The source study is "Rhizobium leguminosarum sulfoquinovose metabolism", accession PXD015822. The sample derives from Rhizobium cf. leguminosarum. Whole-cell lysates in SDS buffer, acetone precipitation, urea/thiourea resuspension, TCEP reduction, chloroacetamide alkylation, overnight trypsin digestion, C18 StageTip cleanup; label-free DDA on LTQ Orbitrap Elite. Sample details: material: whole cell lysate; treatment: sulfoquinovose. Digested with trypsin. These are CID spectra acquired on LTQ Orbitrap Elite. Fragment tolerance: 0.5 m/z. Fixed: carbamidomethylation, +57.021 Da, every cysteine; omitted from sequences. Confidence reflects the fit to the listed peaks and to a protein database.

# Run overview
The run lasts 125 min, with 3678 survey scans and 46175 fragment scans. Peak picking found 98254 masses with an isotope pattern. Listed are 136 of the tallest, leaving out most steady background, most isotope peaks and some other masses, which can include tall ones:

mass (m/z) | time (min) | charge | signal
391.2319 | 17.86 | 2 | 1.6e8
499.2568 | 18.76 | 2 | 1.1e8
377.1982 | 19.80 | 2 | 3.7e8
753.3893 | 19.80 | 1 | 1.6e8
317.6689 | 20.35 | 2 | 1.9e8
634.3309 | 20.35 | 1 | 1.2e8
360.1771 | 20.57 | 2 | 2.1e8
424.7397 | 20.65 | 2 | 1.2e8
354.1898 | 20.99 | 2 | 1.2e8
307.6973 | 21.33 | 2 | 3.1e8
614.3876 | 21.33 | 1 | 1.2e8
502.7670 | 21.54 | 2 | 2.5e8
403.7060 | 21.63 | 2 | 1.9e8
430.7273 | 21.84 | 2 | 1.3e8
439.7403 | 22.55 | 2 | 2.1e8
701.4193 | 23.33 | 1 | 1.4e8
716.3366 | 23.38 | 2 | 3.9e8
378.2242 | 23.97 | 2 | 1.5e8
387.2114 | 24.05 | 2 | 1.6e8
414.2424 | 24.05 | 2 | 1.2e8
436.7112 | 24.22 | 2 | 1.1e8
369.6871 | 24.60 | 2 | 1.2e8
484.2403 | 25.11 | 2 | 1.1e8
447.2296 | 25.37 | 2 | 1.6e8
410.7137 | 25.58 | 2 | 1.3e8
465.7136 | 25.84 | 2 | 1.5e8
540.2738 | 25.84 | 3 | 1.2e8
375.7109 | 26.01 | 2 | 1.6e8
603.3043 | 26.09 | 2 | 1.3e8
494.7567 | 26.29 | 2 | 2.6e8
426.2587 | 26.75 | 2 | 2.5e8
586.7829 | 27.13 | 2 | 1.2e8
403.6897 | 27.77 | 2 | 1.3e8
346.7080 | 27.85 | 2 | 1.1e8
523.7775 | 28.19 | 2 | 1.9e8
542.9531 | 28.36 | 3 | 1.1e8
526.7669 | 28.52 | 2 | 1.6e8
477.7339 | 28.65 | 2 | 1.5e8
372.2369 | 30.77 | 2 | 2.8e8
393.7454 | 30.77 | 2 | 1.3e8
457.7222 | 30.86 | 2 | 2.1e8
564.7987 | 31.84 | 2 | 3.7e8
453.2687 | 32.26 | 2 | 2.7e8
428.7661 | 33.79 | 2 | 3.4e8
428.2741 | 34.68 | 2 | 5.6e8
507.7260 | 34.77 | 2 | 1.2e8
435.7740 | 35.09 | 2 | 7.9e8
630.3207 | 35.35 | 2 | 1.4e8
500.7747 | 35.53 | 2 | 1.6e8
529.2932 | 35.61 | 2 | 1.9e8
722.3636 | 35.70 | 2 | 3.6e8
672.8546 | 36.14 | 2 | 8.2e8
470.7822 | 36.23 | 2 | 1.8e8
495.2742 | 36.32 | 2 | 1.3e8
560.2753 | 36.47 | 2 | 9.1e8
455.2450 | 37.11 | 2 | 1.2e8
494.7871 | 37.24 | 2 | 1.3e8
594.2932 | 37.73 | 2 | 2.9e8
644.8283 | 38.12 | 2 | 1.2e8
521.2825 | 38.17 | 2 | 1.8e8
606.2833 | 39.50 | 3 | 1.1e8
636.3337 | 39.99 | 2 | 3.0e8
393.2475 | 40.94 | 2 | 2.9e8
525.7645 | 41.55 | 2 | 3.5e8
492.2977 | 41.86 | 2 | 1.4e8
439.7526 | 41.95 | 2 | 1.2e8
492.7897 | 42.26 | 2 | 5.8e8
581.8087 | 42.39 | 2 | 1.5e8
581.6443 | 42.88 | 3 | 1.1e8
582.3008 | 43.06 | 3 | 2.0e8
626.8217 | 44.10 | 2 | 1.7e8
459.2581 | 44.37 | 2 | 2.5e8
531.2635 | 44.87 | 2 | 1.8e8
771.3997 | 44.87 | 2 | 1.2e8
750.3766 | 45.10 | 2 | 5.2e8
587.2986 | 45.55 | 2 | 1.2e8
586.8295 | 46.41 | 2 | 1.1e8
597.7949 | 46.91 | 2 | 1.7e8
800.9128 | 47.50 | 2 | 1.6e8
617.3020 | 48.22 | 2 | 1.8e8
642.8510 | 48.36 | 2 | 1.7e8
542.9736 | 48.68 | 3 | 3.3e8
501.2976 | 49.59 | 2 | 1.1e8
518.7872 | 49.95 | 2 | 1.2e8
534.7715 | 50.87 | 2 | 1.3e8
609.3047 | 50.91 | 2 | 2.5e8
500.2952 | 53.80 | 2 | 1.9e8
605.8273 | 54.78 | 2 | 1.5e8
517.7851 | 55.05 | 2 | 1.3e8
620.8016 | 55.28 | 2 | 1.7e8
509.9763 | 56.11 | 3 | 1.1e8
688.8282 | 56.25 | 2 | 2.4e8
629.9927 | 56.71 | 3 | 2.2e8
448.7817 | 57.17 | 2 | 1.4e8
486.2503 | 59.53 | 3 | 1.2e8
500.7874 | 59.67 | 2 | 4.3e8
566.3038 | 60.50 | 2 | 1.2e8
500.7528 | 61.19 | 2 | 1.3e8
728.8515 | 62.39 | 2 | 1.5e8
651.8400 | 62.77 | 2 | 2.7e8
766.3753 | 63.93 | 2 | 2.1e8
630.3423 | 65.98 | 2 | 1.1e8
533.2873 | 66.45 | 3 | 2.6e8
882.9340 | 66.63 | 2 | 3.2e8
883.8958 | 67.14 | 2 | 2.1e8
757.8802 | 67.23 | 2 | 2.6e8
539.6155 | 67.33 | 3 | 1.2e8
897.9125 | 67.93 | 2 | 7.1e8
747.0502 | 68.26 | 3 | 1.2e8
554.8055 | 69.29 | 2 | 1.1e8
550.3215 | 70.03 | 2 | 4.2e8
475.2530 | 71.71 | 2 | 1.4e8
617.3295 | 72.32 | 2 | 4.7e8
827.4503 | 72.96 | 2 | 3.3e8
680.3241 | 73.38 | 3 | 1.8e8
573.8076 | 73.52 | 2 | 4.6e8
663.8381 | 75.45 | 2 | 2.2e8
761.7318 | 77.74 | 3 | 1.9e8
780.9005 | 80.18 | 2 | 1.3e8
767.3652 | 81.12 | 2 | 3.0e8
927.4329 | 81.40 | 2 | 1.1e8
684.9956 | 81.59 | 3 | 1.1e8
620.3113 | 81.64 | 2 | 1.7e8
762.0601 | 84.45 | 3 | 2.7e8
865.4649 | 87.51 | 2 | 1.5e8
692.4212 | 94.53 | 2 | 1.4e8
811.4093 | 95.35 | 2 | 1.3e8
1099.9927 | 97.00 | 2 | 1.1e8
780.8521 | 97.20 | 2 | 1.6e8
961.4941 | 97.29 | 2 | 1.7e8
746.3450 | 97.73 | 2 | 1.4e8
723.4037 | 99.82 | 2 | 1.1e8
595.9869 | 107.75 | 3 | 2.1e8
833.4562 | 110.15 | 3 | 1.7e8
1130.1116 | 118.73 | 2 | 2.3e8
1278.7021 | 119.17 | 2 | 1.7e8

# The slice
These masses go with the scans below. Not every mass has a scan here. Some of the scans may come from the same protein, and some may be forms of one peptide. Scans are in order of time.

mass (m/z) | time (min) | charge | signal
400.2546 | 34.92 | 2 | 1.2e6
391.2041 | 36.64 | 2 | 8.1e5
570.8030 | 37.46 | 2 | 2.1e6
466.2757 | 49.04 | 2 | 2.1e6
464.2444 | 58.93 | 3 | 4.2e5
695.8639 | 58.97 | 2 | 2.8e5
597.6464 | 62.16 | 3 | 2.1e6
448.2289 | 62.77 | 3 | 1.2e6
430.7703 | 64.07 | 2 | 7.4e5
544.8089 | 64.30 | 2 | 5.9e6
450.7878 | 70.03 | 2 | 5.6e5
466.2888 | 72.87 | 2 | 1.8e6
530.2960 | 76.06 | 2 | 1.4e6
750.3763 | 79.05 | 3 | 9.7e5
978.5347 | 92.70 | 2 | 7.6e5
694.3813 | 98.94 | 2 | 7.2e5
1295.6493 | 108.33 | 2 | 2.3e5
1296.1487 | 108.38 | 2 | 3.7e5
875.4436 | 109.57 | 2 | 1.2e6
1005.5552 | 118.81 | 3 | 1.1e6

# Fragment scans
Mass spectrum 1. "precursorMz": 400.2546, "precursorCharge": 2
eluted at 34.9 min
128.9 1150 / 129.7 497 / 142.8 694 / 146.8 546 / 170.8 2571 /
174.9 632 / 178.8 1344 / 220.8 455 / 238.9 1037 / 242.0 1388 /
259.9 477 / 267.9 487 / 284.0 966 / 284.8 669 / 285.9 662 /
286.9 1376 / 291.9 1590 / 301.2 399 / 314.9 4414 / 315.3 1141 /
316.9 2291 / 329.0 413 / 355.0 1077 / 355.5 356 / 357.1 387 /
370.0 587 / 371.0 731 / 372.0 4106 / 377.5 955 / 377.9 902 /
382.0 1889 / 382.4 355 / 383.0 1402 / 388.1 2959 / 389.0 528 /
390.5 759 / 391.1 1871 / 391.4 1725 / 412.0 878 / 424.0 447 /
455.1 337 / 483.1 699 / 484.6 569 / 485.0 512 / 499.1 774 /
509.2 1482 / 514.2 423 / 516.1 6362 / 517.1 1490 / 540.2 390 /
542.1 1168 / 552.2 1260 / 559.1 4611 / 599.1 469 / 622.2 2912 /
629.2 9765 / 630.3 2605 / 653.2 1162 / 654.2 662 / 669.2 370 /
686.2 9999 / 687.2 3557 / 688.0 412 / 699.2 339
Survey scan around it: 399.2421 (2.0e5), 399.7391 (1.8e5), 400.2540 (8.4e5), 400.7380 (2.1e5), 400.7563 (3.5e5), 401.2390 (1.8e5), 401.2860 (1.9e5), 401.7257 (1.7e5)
Explained peaks: 146.8 is y1+; 259.9 is y2+; 316.9 is y3+; 388.1 is y4+; 516.1 is y5+; 629.2 is y6+; 314.9 is y6++; 686.2 is y7+; 170.8 is b2+; 284.0 is b3+; 412.0 is b4+; 483.1 is b5+; 540.2 is b6+; 653.2 is b7+; 128.9 is y1-H2O+; 242.0 is y2-H2O+; 499.1 is y5-NH3+; 669.2 is y7-NH3+; 455.1 is a5+; 391.1 is parent-H2O++; 389.0 is y4+ isotope; 517.1 is y5+ isotope; 630.3 is y6+ isotope; 687.2 is y7+ isotope
Putative peptide: LGLQAGLK
Estimated confidence: 85%
Other possibilities: LGLQQLK - 15%
Another sequence also explains some of the peaks.

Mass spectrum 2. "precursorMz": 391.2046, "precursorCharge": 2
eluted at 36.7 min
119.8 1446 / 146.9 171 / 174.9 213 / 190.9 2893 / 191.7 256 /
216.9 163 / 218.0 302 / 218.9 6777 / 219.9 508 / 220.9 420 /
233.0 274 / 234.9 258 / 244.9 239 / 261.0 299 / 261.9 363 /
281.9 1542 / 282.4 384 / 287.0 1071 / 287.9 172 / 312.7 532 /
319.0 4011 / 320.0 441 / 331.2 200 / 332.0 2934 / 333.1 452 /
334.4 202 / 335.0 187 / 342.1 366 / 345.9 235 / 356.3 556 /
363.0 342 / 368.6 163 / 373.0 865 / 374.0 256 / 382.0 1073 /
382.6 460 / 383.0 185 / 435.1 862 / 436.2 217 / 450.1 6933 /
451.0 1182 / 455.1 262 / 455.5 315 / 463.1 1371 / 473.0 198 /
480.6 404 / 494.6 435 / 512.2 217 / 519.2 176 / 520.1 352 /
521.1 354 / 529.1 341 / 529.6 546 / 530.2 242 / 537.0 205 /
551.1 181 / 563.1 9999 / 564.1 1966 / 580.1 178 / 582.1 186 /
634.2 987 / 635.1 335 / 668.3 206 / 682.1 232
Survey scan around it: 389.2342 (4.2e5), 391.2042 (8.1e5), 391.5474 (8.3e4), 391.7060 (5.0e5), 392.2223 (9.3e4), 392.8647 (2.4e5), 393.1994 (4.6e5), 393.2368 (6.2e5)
Explained peaks: 174.9 is y1+; 319.0 is y3+; 450.1 is y4+; 563.1 is y5+; 281.9 is y5++; 634.2 is y6+; 218.9 is b2+; 332.0 is b3+; 463.1 is b4+; 520.1 is b5+; 190.9 is a2+; 435.1 is a4+; 382.0 is parent-H2O++; 451.0 is y4+ isotope; 564.1 is y5+ isotope; 635.1 is y6+ isotope
Putative peptide: FAIMGSR
Estimated confidence: 99%

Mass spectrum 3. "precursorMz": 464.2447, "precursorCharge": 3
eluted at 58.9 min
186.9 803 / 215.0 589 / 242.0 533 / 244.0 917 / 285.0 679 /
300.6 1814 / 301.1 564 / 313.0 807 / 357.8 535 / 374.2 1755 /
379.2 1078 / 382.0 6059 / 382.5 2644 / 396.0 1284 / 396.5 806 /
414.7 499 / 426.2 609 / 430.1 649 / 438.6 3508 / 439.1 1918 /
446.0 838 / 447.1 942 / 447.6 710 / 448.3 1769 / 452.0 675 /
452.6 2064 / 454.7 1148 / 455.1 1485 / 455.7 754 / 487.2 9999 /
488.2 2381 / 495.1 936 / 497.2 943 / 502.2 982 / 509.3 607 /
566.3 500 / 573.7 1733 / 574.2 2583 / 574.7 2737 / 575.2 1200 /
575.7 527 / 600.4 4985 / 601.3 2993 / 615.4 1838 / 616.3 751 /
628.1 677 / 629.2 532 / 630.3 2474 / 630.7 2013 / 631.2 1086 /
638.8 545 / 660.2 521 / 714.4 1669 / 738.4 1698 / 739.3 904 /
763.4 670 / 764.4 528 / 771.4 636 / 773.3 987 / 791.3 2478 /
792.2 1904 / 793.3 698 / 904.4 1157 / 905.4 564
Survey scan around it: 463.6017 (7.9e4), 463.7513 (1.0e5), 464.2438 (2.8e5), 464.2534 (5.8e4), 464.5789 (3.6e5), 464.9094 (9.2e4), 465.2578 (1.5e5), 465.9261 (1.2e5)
Explained peaks: 374.2 is y3+; 487.2 is y4+; 600.4 is y5+; 300.6 is y5++; 763.4 is y6+; 447.6 is y7++; 574.2 is y9++; 630.3 is y10++; 497.2 is b4+; 628.1 is b5+; 791.3 is b6+; 396.0 is b6++; 904.4 is b7+; 452.6 is b7++; 509.3 is b8++; 382.0 is y6++ or b3+; 488.2 is y4+ isotope; 905.4 is b7+ isotope
Putative peptide: MIHDMYLLQVK
Estimated confidence: 99%

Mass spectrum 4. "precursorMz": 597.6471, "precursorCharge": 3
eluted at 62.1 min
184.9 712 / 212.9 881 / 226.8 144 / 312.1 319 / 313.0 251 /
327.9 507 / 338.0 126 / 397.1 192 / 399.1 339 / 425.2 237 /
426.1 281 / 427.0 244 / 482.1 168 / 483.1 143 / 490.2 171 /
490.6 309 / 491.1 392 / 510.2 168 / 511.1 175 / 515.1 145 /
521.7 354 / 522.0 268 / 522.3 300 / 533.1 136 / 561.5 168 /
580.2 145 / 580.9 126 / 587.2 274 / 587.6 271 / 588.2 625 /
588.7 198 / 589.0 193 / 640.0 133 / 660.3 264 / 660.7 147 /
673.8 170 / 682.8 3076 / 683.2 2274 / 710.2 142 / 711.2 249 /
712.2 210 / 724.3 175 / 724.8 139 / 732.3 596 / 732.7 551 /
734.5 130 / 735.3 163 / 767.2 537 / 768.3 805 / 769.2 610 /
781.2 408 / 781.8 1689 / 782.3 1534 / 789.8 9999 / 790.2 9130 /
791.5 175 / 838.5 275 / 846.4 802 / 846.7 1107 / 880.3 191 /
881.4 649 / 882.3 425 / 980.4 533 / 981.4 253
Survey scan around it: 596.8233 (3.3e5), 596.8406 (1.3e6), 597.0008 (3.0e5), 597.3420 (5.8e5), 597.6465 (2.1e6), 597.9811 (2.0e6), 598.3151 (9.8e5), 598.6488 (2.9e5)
Explained peaks: 682.8 is y12++; 732.3 is y13++; 789.8 is y14++; 846.7 is y15++; 212.9 is b2+
Putative peptide: VLDVPVEIVDADHQNK
Estimated confidence: 90%

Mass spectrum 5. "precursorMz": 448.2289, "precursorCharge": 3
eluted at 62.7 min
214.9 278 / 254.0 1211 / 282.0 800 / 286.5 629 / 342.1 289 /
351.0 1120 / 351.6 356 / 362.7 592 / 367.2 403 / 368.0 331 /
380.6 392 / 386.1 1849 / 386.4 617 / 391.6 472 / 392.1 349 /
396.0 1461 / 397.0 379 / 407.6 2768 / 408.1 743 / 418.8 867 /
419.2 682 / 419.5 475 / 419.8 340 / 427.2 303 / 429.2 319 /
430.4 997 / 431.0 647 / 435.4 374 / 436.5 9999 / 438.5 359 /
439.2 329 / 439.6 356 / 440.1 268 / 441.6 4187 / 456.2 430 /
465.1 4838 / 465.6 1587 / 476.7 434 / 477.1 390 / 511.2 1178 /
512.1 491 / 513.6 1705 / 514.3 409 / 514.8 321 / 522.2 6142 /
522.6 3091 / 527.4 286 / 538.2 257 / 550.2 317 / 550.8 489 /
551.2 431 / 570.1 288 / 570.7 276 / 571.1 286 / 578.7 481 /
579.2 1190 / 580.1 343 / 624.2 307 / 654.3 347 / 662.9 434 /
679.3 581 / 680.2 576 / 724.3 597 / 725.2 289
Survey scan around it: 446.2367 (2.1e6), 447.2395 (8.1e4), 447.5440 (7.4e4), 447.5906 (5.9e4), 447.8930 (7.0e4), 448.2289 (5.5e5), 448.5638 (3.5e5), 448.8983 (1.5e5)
Explained peaks: 351.0 is y5++; 407.6 is y6++; 465.1 is y7++; 522.2 is y8++; 579.2 is y9++; 511.2 is b5-H2O+; 386.1 is b7++ or a4+; 512.1 is b5-H2O+ isotope
Putative peptide: EGINDLELFHR
Estimated confidence: 99%

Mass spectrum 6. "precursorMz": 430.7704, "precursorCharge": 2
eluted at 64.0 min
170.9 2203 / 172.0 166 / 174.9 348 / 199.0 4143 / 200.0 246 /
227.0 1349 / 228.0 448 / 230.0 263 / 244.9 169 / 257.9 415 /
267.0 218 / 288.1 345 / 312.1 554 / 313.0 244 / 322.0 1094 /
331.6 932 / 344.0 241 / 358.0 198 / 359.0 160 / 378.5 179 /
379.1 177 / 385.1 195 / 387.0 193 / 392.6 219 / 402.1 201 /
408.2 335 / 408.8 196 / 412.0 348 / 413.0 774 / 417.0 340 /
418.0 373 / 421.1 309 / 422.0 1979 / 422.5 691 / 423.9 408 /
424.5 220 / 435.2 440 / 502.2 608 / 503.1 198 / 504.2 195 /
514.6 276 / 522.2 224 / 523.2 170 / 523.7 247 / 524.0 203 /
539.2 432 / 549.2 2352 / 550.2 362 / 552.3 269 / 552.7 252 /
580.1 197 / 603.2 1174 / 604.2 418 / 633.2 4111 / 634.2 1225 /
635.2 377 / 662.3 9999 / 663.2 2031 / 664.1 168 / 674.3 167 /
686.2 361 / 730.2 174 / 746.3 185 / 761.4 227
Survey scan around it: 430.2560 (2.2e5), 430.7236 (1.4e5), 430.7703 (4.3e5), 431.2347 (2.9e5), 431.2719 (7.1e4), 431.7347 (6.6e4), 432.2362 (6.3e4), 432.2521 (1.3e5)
Explained peaks: 174.9 is y1+; 322.0 is y2+; 435.2 is y3+; 549.2 is y4+; 662.3 is y5+; 331.6 is y5++; 761.4 is y6+; 199.0 is b2+; 312.1 is b3+; 539.2 is b5+; 686.2 is b6+; 408.2 is b4-H2O+; 522.2 is b5-NH3+; 550.2 is y4+ isotope; 663.2 is y5+ isotope
Putative peptide: VVINLFR
Estimated confidence: 99%

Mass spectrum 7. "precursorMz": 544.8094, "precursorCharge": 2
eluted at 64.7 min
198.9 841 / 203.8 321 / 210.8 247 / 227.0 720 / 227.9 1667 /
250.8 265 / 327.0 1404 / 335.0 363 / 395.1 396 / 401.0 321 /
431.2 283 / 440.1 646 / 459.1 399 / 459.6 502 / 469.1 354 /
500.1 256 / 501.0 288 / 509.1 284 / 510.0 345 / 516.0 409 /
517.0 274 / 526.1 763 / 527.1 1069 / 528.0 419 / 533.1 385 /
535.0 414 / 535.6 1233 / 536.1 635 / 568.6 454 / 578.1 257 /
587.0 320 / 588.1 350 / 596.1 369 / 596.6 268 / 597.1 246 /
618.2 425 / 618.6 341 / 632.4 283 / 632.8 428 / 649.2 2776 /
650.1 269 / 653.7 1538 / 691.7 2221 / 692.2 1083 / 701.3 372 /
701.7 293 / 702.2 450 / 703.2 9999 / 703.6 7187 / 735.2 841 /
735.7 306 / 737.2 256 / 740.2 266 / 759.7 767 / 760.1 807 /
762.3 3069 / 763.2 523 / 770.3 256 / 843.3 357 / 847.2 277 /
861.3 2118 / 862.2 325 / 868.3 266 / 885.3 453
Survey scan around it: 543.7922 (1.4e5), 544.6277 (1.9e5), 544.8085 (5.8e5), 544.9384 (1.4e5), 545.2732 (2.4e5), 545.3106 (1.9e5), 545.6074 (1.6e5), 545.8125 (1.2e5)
Explained peaks: 335.0 is y2+; 649.2 is y5+; 762.3 is y6+; 327.0 is b3+; 440.1 is b4+; 535.6 is parent-H2O++; 650.1 is y5+ isotope; 763.2 is y6+ isotope
Putative peptide: LGRLGRTCR
Estimated confidence: 35%
Other possibilities: LNVLSQVMGK - 35%
Another sequence also explains some of the peaks.

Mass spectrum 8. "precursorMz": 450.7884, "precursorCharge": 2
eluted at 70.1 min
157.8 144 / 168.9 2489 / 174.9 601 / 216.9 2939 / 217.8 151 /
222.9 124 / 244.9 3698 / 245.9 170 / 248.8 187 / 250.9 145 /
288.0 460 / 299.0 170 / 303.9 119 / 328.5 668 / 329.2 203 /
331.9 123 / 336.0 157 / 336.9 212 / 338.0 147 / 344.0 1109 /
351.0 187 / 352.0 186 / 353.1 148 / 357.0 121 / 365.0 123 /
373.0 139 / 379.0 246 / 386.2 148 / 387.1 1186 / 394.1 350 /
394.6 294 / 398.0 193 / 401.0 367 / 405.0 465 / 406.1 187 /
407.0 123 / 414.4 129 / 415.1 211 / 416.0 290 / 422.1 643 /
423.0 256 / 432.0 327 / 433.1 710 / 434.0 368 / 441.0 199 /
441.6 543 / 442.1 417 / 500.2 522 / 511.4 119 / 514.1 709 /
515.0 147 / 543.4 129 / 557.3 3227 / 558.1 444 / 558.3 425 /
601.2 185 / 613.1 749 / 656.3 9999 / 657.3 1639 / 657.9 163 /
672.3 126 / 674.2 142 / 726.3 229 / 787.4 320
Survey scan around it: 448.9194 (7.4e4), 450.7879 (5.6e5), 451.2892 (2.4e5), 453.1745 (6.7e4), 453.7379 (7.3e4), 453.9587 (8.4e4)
Explained peaks: 174.9 is y1+; 288.0 is y2+; 387.1 is y3+; 500.2 is y4+; 557.3 is y5+; 656.3 is y6+; 787.4 is y7+; 394.1 is y7++; 244.9 is b2+; 344.0 is b3+; 401.0 is b4+; 514.1 is b5+; 613.1 is b6+; 726.3 is b7+; 216.9 is a2+; 441.6 is parent-H2O++; 515.0 is b5+ isotope; 558.1 is y5+ isotope; 657.3 is y6+ isotope
Putative peptide: LMVGLVLR
Estimated confidence: 99%

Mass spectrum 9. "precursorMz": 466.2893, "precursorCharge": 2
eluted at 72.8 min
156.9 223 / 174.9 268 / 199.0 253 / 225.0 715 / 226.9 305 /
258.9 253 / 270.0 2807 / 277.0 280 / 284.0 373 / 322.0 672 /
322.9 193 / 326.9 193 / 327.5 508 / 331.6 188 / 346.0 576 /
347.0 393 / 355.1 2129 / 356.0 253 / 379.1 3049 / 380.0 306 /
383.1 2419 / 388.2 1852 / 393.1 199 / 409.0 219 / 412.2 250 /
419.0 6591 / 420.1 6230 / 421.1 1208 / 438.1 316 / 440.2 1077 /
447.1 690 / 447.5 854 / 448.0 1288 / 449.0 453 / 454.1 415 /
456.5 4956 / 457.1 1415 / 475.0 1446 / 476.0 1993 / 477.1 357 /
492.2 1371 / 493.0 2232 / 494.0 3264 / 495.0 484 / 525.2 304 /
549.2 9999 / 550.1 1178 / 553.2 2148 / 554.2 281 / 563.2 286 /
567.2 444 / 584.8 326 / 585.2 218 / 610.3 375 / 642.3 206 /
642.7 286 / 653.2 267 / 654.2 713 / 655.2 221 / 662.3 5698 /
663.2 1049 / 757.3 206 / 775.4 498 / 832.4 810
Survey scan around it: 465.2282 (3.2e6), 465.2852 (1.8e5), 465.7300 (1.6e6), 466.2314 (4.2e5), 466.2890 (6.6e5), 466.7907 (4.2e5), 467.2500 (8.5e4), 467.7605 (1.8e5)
Explained peaks: 174.9 is y1+; 322.0 is y2+; 379.1 is y3+; 492.2 is y4+; 549.2 is y5+; 662.3 is y6+; 775.4 is y7+; 388.2 is y7++; 832.4 is y8+; 270.0 is b3+; 383.1 is b4+; 440.2 is b5+; 553.2 is b6+; 610.3 is b7+; 757.3 is b8+; 355.1 is a4+; 412.2 is a5+; 457.1 is parent-H2O++; 380.0 is y3+ isotope; 550.1 is y5+ isotope; 554.2 is b6+ isotope; 663.2 is y6+ isotope
Putative peptide: VGIIGLGFR
Estimated confidence: 99%

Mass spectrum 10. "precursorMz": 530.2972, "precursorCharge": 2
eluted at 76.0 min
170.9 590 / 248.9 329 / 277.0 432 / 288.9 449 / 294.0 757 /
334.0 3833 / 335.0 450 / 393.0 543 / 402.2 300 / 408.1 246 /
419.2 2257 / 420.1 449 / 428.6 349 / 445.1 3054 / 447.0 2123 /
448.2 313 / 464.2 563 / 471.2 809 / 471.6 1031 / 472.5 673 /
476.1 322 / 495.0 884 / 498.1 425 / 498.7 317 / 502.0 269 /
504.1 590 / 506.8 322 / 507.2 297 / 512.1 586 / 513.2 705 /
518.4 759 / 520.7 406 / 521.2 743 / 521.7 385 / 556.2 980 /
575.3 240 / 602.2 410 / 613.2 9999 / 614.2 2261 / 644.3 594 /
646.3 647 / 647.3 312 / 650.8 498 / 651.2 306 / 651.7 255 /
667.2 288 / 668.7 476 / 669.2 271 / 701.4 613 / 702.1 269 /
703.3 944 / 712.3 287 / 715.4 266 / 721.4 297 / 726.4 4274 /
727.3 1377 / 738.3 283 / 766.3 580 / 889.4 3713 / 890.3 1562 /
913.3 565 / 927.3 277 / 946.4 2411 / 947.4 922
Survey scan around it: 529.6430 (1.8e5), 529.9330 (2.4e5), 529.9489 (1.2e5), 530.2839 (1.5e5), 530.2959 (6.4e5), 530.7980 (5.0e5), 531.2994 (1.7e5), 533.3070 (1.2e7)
Explained peaks: 294.0 is y2+; 393.0 is y3+; 556.2 is y4+; 613.2 is y5+; 726.4 is y6+; 889.4 is y7+; 445.1 is y7++; 946.4 is y8+; 334.0 is b3+; 447.0 is b4+; 504.1 is b5+; 667.2 is b6+; 766.3 is b7+; 913.3 is b8+; 277.0 is y2-NH3+; 419.2 is a4+; 738.3 is a7+; 448.2 is b4+ isotope; 614.2 is y5+ isotope; 727.3 is y6+ isotope; 890.3 is y7+ isotope; 947.4 is y8+ isotope
Putative peptide: LGYLGYVFK
Estimated confidence: 99%

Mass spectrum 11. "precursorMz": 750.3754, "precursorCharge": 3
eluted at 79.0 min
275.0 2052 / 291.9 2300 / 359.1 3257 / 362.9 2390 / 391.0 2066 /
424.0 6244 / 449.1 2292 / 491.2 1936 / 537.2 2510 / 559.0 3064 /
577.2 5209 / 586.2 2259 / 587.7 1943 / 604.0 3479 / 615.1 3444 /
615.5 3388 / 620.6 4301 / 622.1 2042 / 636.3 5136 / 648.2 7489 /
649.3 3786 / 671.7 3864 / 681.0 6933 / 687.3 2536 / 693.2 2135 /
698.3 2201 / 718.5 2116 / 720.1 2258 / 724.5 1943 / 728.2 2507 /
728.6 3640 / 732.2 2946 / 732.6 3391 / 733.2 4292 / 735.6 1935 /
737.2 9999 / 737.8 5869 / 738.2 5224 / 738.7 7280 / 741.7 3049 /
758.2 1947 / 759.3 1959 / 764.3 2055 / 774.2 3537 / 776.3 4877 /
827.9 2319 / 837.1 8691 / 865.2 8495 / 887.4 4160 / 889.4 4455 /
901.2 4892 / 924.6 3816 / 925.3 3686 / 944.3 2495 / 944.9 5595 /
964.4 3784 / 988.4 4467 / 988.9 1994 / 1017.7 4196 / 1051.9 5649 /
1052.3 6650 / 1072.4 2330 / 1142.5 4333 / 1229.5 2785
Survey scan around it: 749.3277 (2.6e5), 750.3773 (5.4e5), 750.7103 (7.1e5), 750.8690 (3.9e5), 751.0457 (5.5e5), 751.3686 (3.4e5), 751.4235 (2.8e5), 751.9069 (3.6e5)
Explained peaks: 275.0 is y3+; 449.1 is y5+; 577.2 is y6+; 648.2 is y7+; 776.3 is y8+; 889.4 is y9+; 735.6 is y14++; 681.0 is b12++; 737.2 is b13++; 837.1 is b15++; 901.2 is b16++; 944.9 is b17++; 988.4 is b18++; 1052.3 is b20++; 758.2 is y8-H2O+; 759.3 is y8-NH3+; 1229.5 is b11-H2O+; 728.2 is b13-H2O++; 827.9 is b15-H2O++; 649.3 is y7+ isotope
Putative peptide: HPLSTQDFSSFLLQAQSSGAK
Estimated confidence: 90%

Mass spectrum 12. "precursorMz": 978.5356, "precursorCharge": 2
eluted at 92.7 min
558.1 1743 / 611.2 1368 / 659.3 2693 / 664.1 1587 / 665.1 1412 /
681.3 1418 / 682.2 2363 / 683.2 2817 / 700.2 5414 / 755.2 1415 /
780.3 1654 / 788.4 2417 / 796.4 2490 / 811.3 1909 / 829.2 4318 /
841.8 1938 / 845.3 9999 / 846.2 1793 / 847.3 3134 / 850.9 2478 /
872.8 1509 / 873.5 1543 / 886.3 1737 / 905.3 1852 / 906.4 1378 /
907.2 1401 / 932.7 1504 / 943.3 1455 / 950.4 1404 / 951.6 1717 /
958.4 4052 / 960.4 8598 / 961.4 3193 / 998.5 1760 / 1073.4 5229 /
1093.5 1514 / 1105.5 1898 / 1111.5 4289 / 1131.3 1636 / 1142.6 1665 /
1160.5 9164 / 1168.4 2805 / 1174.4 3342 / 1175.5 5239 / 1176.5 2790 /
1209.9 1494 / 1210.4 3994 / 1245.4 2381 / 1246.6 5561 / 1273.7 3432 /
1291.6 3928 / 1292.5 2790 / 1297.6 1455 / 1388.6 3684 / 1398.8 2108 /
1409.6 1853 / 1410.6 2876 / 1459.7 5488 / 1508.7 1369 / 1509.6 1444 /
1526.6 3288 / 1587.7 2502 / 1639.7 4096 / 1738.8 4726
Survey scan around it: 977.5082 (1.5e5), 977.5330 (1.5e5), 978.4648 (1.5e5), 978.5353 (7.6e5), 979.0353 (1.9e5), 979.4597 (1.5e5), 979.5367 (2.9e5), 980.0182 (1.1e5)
Explained peaks: 558.1 is y6+; 659.3 is y7+; 788.4 is y8+; 845.3 is y9+; 958.4 is y10+; 1073.4 is y11+; 1160.5 is y12+; 1273.7 is y13+; 1388.6 is y14+; 1459.7 is y15+; 1587.7 is y16+; 850.9 is y17++; 886.3 is y18++; 683.2 is b7+; 796.4 is b8+; 998.5 is b10+; 1111.5 is b11+; 1168.4 is b12+; 1297.6 is b13+; 1526.6 is b16+; 1639.7 is b17+; 1738.8 is b18+; 1093.5 is b11-H2O+; 1508.7 is b16-H2O+; 1509.6 is b16-NH3+; 846.2 is y9+ isotope
Putative peptide: AIALQADLSDLGETGALVAK
Estimated confidence: 99%

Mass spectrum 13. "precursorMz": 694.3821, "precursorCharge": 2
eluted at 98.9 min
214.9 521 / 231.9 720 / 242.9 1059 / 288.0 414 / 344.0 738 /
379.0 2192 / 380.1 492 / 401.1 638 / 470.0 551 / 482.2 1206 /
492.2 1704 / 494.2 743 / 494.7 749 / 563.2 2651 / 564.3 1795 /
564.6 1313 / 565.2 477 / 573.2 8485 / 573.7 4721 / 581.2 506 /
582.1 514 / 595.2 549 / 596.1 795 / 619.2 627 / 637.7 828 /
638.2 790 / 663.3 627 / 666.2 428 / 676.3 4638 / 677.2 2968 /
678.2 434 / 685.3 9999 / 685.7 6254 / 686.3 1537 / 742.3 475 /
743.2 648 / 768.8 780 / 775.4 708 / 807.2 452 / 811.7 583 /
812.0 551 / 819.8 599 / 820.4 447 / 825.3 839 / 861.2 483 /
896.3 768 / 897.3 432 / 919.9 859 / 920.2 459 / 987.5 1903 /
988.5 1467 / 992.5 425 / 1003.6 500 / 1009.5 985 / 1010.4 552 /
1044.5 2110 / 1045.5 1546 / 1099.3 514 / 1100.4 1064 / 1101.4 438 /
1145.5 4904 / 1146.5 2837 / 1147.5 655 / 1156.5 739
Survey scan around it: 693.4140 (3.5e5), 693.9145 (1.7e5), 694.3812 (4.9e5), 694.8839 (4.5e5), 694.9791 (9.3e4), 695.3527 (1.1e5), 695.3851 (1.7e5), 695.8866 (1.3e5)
Explained peaks: 231.9 is y2+; 379.0 is y3+; 492.2 is y4+; 563.2 is y5+; 676.3 is y6+; 775.4 is y7+; 987.5 is y9+; 494.2 is y9++; 1044.5 is y10+; 1145.5 is y11+; 573.2 is y11++; 637.7 is y12++; 242.9 is b2+; 344.0 is b3+; 401.1 is b4+; 825.3 is b8+; 896.3 is b9+; 1009.5 is b10+; 1156.5 is b11+; 595.2 is b6-H2O+; 685.3 is parent-H2O++; 380.1 is y3+ isotope; 897.3 is b9+ isotope; 988.5 is y9+ isotope; 1010.4 is b10+ isotope; 1045.5 is y10+ isotope; 1146.5 is y11+ isotope
Putative peptide: IETGPDVLALFGR
Estimated confidence: 99%

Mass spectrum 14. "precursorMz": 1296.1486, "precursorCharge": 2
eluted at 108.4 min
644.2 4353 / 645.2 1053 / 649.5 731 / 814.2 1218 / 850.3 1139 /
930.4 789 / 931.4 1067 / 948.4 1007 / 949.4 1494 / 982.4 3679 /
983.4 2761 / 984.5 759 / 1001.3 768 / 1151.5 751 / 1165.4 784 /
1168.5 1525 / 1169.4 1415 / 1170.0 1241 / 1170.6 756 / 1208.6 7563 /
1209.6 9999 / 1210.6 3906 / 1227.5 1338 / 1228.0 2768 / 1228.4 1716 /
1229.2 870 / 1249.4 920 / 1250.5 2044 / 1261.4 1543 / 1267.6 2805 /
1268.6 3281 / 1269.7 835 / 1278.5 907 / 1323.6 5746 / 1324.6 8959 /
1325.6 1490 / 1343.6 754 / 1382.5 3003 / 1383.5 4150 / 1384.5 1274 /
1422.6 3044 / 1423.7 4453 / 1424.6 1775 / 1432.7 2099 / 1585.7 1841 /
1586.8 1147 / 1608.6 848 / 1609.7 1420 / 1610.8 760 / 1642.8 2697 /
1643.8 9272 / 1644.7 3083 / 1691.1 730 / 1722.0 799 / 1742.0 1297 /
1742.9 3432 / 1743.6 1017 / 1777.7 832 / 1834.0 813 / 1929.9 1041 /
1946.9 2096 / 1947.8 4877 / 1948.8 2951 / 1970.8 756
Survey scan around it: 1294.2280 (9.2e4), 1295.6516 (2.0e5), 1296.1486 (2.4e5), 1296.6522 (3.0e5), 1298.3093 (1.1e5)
Explained peaks: 644.2 is y6+; 982.4 is y10+; 1208.6 is y12+; 1323.6 is y13+; 1422.6 is y14+; 1585.7 is y15+; 1642.8 is y16+; 1742.0 is y17+; 948.4 is b9+; 1168.5 is b11+; 1267.6 is b12+; 1382.5 is b13+; 1608.6 is b15+; 1946.9 is b19+; 930.4 is b9-H2O+; 931.4 is b9-NH3+; 1151.5 is b11-NH3+; 1249.4 is b12-H2O+; 645.2 is y6+ isotope; 983.4 is y10+ isotope; 1169.4 is b11+ isotope; 1586.8 is y15+ isotope
Putative peptide: AIDSSFDIVGYVDPEPAGLPGLTEK selected as M+1
Estimated confidence: 90%

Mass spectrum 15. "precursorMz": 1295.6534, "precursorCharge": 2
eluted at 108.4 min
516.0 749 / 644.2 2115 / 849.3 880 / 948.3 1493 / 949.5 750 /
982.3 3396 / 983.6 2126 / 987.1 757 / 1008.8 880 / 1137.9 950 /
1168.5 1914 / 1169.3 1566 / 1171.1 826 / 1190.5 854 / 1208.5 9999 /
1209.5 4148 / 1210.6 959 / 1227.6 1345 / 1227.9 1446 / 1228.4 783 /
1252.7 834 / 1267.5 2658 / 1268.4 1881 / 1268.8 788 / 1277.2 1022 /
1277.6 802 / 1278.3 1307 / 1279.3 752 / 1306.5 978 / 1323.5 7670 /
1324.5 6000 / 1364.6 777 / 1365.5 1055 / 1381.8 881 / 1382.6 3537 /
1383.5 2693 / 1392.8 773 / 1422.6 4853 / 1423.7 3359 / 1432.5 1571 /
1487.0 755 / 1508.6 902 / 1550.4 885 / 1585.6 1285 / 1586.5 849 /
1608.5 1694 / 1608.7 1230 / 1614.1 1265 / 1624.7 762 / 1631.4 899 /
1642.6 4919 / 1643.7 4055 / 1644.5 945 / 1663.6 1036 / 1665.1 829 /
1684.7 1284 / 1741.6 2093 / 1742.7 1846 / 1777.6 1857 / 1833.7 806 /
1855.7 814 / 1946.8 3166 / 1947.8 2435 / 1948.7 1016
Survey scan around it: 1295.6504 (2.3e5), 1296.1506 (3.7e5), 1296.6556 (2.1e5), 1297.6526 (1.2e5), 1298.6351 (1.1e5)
Explained peaks: 644.2 is y6+; 982.3 is y10+; 1208.5 is y12+; 1323.5 is y13+; 1422.6 is y14+; 1585.6 is y15+; 1642.6 is y16+; 1741.6 is y17+; 849.3 is b8+; 948.3 is b9+; 1168.5 is b11+; 1267.5 is b12+; 1382.6 is b13+; 1608.5 is b15+; 1833.7 is b18+; 1946.8 is b19+; 1190.5 is y12-H2O+; 1306.5 is y13-NH3+; 1624.7 is y16-H2O+; 987.1 is b10-H2O+; 1364.6 is b13-H2O+; 949.5 is b9+ isotope; 1209.5 is y12+ isotope; 1268.4 is b12+ isotope; 1324.5 is y13+ isotope; 1383.5 is b13+ isotope; 1423.7 is y14+ isotope; 1586.5 is y15+ isotope; 1643.7 is y16+ isotope; 1742.7 is y17+ isotope; 1947.8 is b19+ isotope
Putative peptide: AIDSSFDIVGYVDPEPAGLPGLTEK
Estimated confidence: 90%

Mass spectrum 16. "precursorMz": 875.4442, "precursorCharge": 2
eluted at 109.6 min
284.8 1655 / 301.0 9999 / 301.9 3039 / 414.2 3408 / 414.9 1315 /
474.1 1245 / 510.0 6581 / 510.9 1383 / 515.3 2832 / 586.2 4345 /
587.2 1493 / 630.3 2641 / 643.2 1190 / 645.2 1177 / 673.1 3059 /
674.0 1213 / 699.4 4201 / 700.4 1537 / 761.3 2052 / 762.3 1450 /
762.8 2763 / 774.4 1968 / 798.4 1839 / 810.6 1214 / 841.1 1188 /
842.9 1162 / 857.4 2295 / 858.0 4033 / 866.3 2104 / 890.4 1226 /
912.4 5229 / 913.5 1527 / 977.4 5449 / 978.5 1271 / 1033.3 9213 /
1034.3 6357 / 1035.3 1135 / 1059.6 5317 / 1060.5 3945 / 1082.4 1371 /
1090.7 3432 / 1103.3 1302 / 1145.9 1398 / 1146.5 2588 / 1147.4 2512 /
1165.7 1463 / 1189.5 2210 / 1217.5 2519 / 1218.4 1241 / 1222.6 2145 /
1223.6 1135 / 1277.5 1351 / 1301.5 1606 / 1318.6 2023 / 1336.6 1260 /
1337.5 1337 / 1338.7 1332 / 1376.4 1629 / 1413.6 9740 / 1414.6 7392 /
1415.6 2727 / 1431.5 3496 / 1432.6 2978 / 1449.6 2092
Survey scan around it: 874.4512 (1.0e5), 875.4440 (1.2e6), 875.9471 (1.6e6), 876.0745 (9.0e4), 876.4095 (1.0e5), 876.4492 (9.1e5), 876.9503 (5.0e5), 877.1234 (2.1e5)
Explained peaks: 301.0 is y3+; 414.2 is y4+; 515.3 is y5+; 586.2 is y6+; 699.4 is y7+; 798.4 is y8+; 912.4 is y9+; 1059.6 is y10+; 1222.6 is y11+; 1337.5 is y12+; 1336.6 is b11+; 1449.6 is b12+; 510.0 is b4-H2O+; 1033.3 is b8-H2O+; 1146.5 is b9-H2O+; 1217.5 is b10-H2O+; 1318.6 is b11-H2O+; 866.3 is parent-H2O++; 510.9 is b4-H2O+ isotope; 587.2 is y6+ isotope; 700.4 is y7+ isotope; 913.5 is y9+ isotope; 1034.3 is b8-H2O+ isotope; 1060.5 is y10+ isotope; 1218.4 is b10-H2O+ isotope; 1223.6 is y11+ isotope; 1338.7 is y12+ isotope
Putative peptide: EPWDYFNVLATIPGK
Estimated confidence: 99%

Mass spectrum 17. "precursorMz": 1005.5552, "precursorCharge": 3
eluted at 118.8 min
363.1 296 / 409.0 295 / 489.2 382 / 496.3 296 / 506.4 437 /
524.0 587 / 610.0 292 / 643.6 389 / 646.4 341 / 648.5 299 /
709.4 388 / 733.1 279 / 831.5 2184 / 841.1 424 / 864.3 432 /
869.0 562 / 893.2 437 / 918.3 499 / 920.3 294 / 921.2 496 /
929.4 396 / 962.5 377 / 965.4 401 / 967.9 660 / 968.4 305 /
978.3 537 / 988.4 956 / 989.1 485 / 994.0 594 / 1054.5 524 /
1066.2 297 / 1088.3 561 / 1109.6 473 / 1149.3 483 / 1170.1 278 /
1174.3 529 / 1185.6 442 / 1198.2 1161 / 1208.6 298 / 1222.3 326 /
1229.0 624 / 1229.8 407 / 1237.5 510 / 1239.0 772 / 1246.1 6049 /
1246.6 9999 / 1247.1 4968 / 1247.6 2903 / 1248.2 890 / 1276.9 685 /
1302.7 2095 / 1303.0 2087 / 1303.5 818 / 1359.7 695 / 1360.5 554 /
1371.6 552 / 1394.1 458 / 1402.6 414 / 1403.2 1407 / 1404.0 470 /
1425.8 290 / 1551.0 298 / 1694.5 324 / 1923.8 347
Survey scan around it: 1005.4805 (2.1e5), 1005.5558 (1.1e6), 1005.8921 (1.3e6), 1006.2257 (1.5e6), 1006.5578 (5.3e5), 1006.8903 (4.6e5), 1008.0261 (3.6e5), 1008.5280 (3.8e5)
Explained peaks: 646.4 is y7+; 1054.5 is y11+; 1371.6 is y14+; 1149.3 is y23++; 1246.6 is y25++; 1303.0 is y26++; 1403.2 is y28++; 831.5 is b8+; 1425.8 is b29-H2O++; 496.3 is a5+
Putative peptide: LPSILPPLSAAELLEVSMVHSIAGQLSGGK
Estimated confidence: 90%

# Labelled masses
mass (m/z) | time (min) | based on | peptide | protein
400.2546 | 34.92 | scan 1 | LGLQAGLK | Oxidoreductase (A0A154IPS9)
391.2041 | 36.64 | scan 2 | FAIMGSR | Oxidoreductase (A0A154IPS9)
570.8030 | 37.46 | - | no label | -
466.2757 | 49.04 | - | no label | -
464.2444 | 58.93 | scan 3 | MIHDMYLLQVK | ABC transporter permease (A0A179BVV6)
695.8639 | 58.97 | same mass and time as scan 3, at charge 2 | MIHDMYLLQVK | ABC transporter permease (A0A179BVV6)
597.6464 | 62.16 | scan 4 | VLDVPVEIVDADHQNK | ABC transporter permease (A0A179BVV6)
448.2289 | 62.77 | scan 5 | EGINDLELFHR | Oxidoreductase (A0A154IPS9)
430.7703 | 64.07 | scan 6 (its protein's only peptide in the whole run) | VVINLFR | allA (rests on one peptide)
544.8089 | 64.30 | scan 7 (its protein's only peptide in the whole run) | LGRLGRTCR (only a guess) | Uncharacterized protein (A0A8G2MS68), if the peptide is right (rests on one peptide)
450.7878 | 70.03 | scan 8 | LMVGLVLR | Oxidoreductase (A0A154IPS9)
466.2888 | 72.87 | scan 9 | VGIIGLGFR | Oxidoreductase (A0A154IPS9)
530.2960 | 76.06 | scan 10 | LGYLGYVFK | Oxidoreductase (A0A154IPS9)
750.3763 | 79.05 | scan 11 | HPLSTQDFSSFLLQAQSSGAK | ABC transporter permease (A0A179BVV6)
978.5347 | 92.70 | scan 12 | AIALQADLSDLGETGALVAK | SDR family oxidoreductase (A0A7Y2R275)
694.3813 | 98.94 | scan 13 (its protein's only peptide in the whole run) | IETGPDVLALFGR | flhB (rests on one peptide)
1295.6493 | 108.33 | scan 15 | AIDSSFDIVGYVDPEPAGLPGLTEK | Oxidoreductase (A0A154IPS9)
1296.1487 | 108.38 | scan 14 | AIDSSFDIVGYVDPEPAGLPGLTEK selected as M+1 | Oxidoreductase (A0A154IPS9)
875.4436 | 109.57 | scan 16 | EPWDYFNVLATIPGK | ABC transporter permease (A0A179BVV6)
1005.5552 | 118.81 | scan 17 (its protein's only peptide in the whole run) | LPSILPPLSAAELLEVSMVHSIAGQLSGGK | YifB family Mg chelatase-like AAA ATPase (A0AAJ1A923) (rests on one peptide)

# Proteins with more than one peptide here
- Scans 1, 2, 5, 8, 9, 10, 14 and 15: 7 peptides of Oxidoreductase (A4A59_08870, A0A154IPS9, Rhizobium leguminosarum). These scans cover residues 3-45, 83-90, 119-126, 218-228 and 277-283 of its 385 residues.
- Scans 3, 4, 11 and 16: 4 peptides of ABC transporter permease (A4U53_00210, A0A179BVV6, Rhizobium leguminosarum). These scans cover residues 64-79, 201-221, 355-365 and 372-386 of its 401 residues.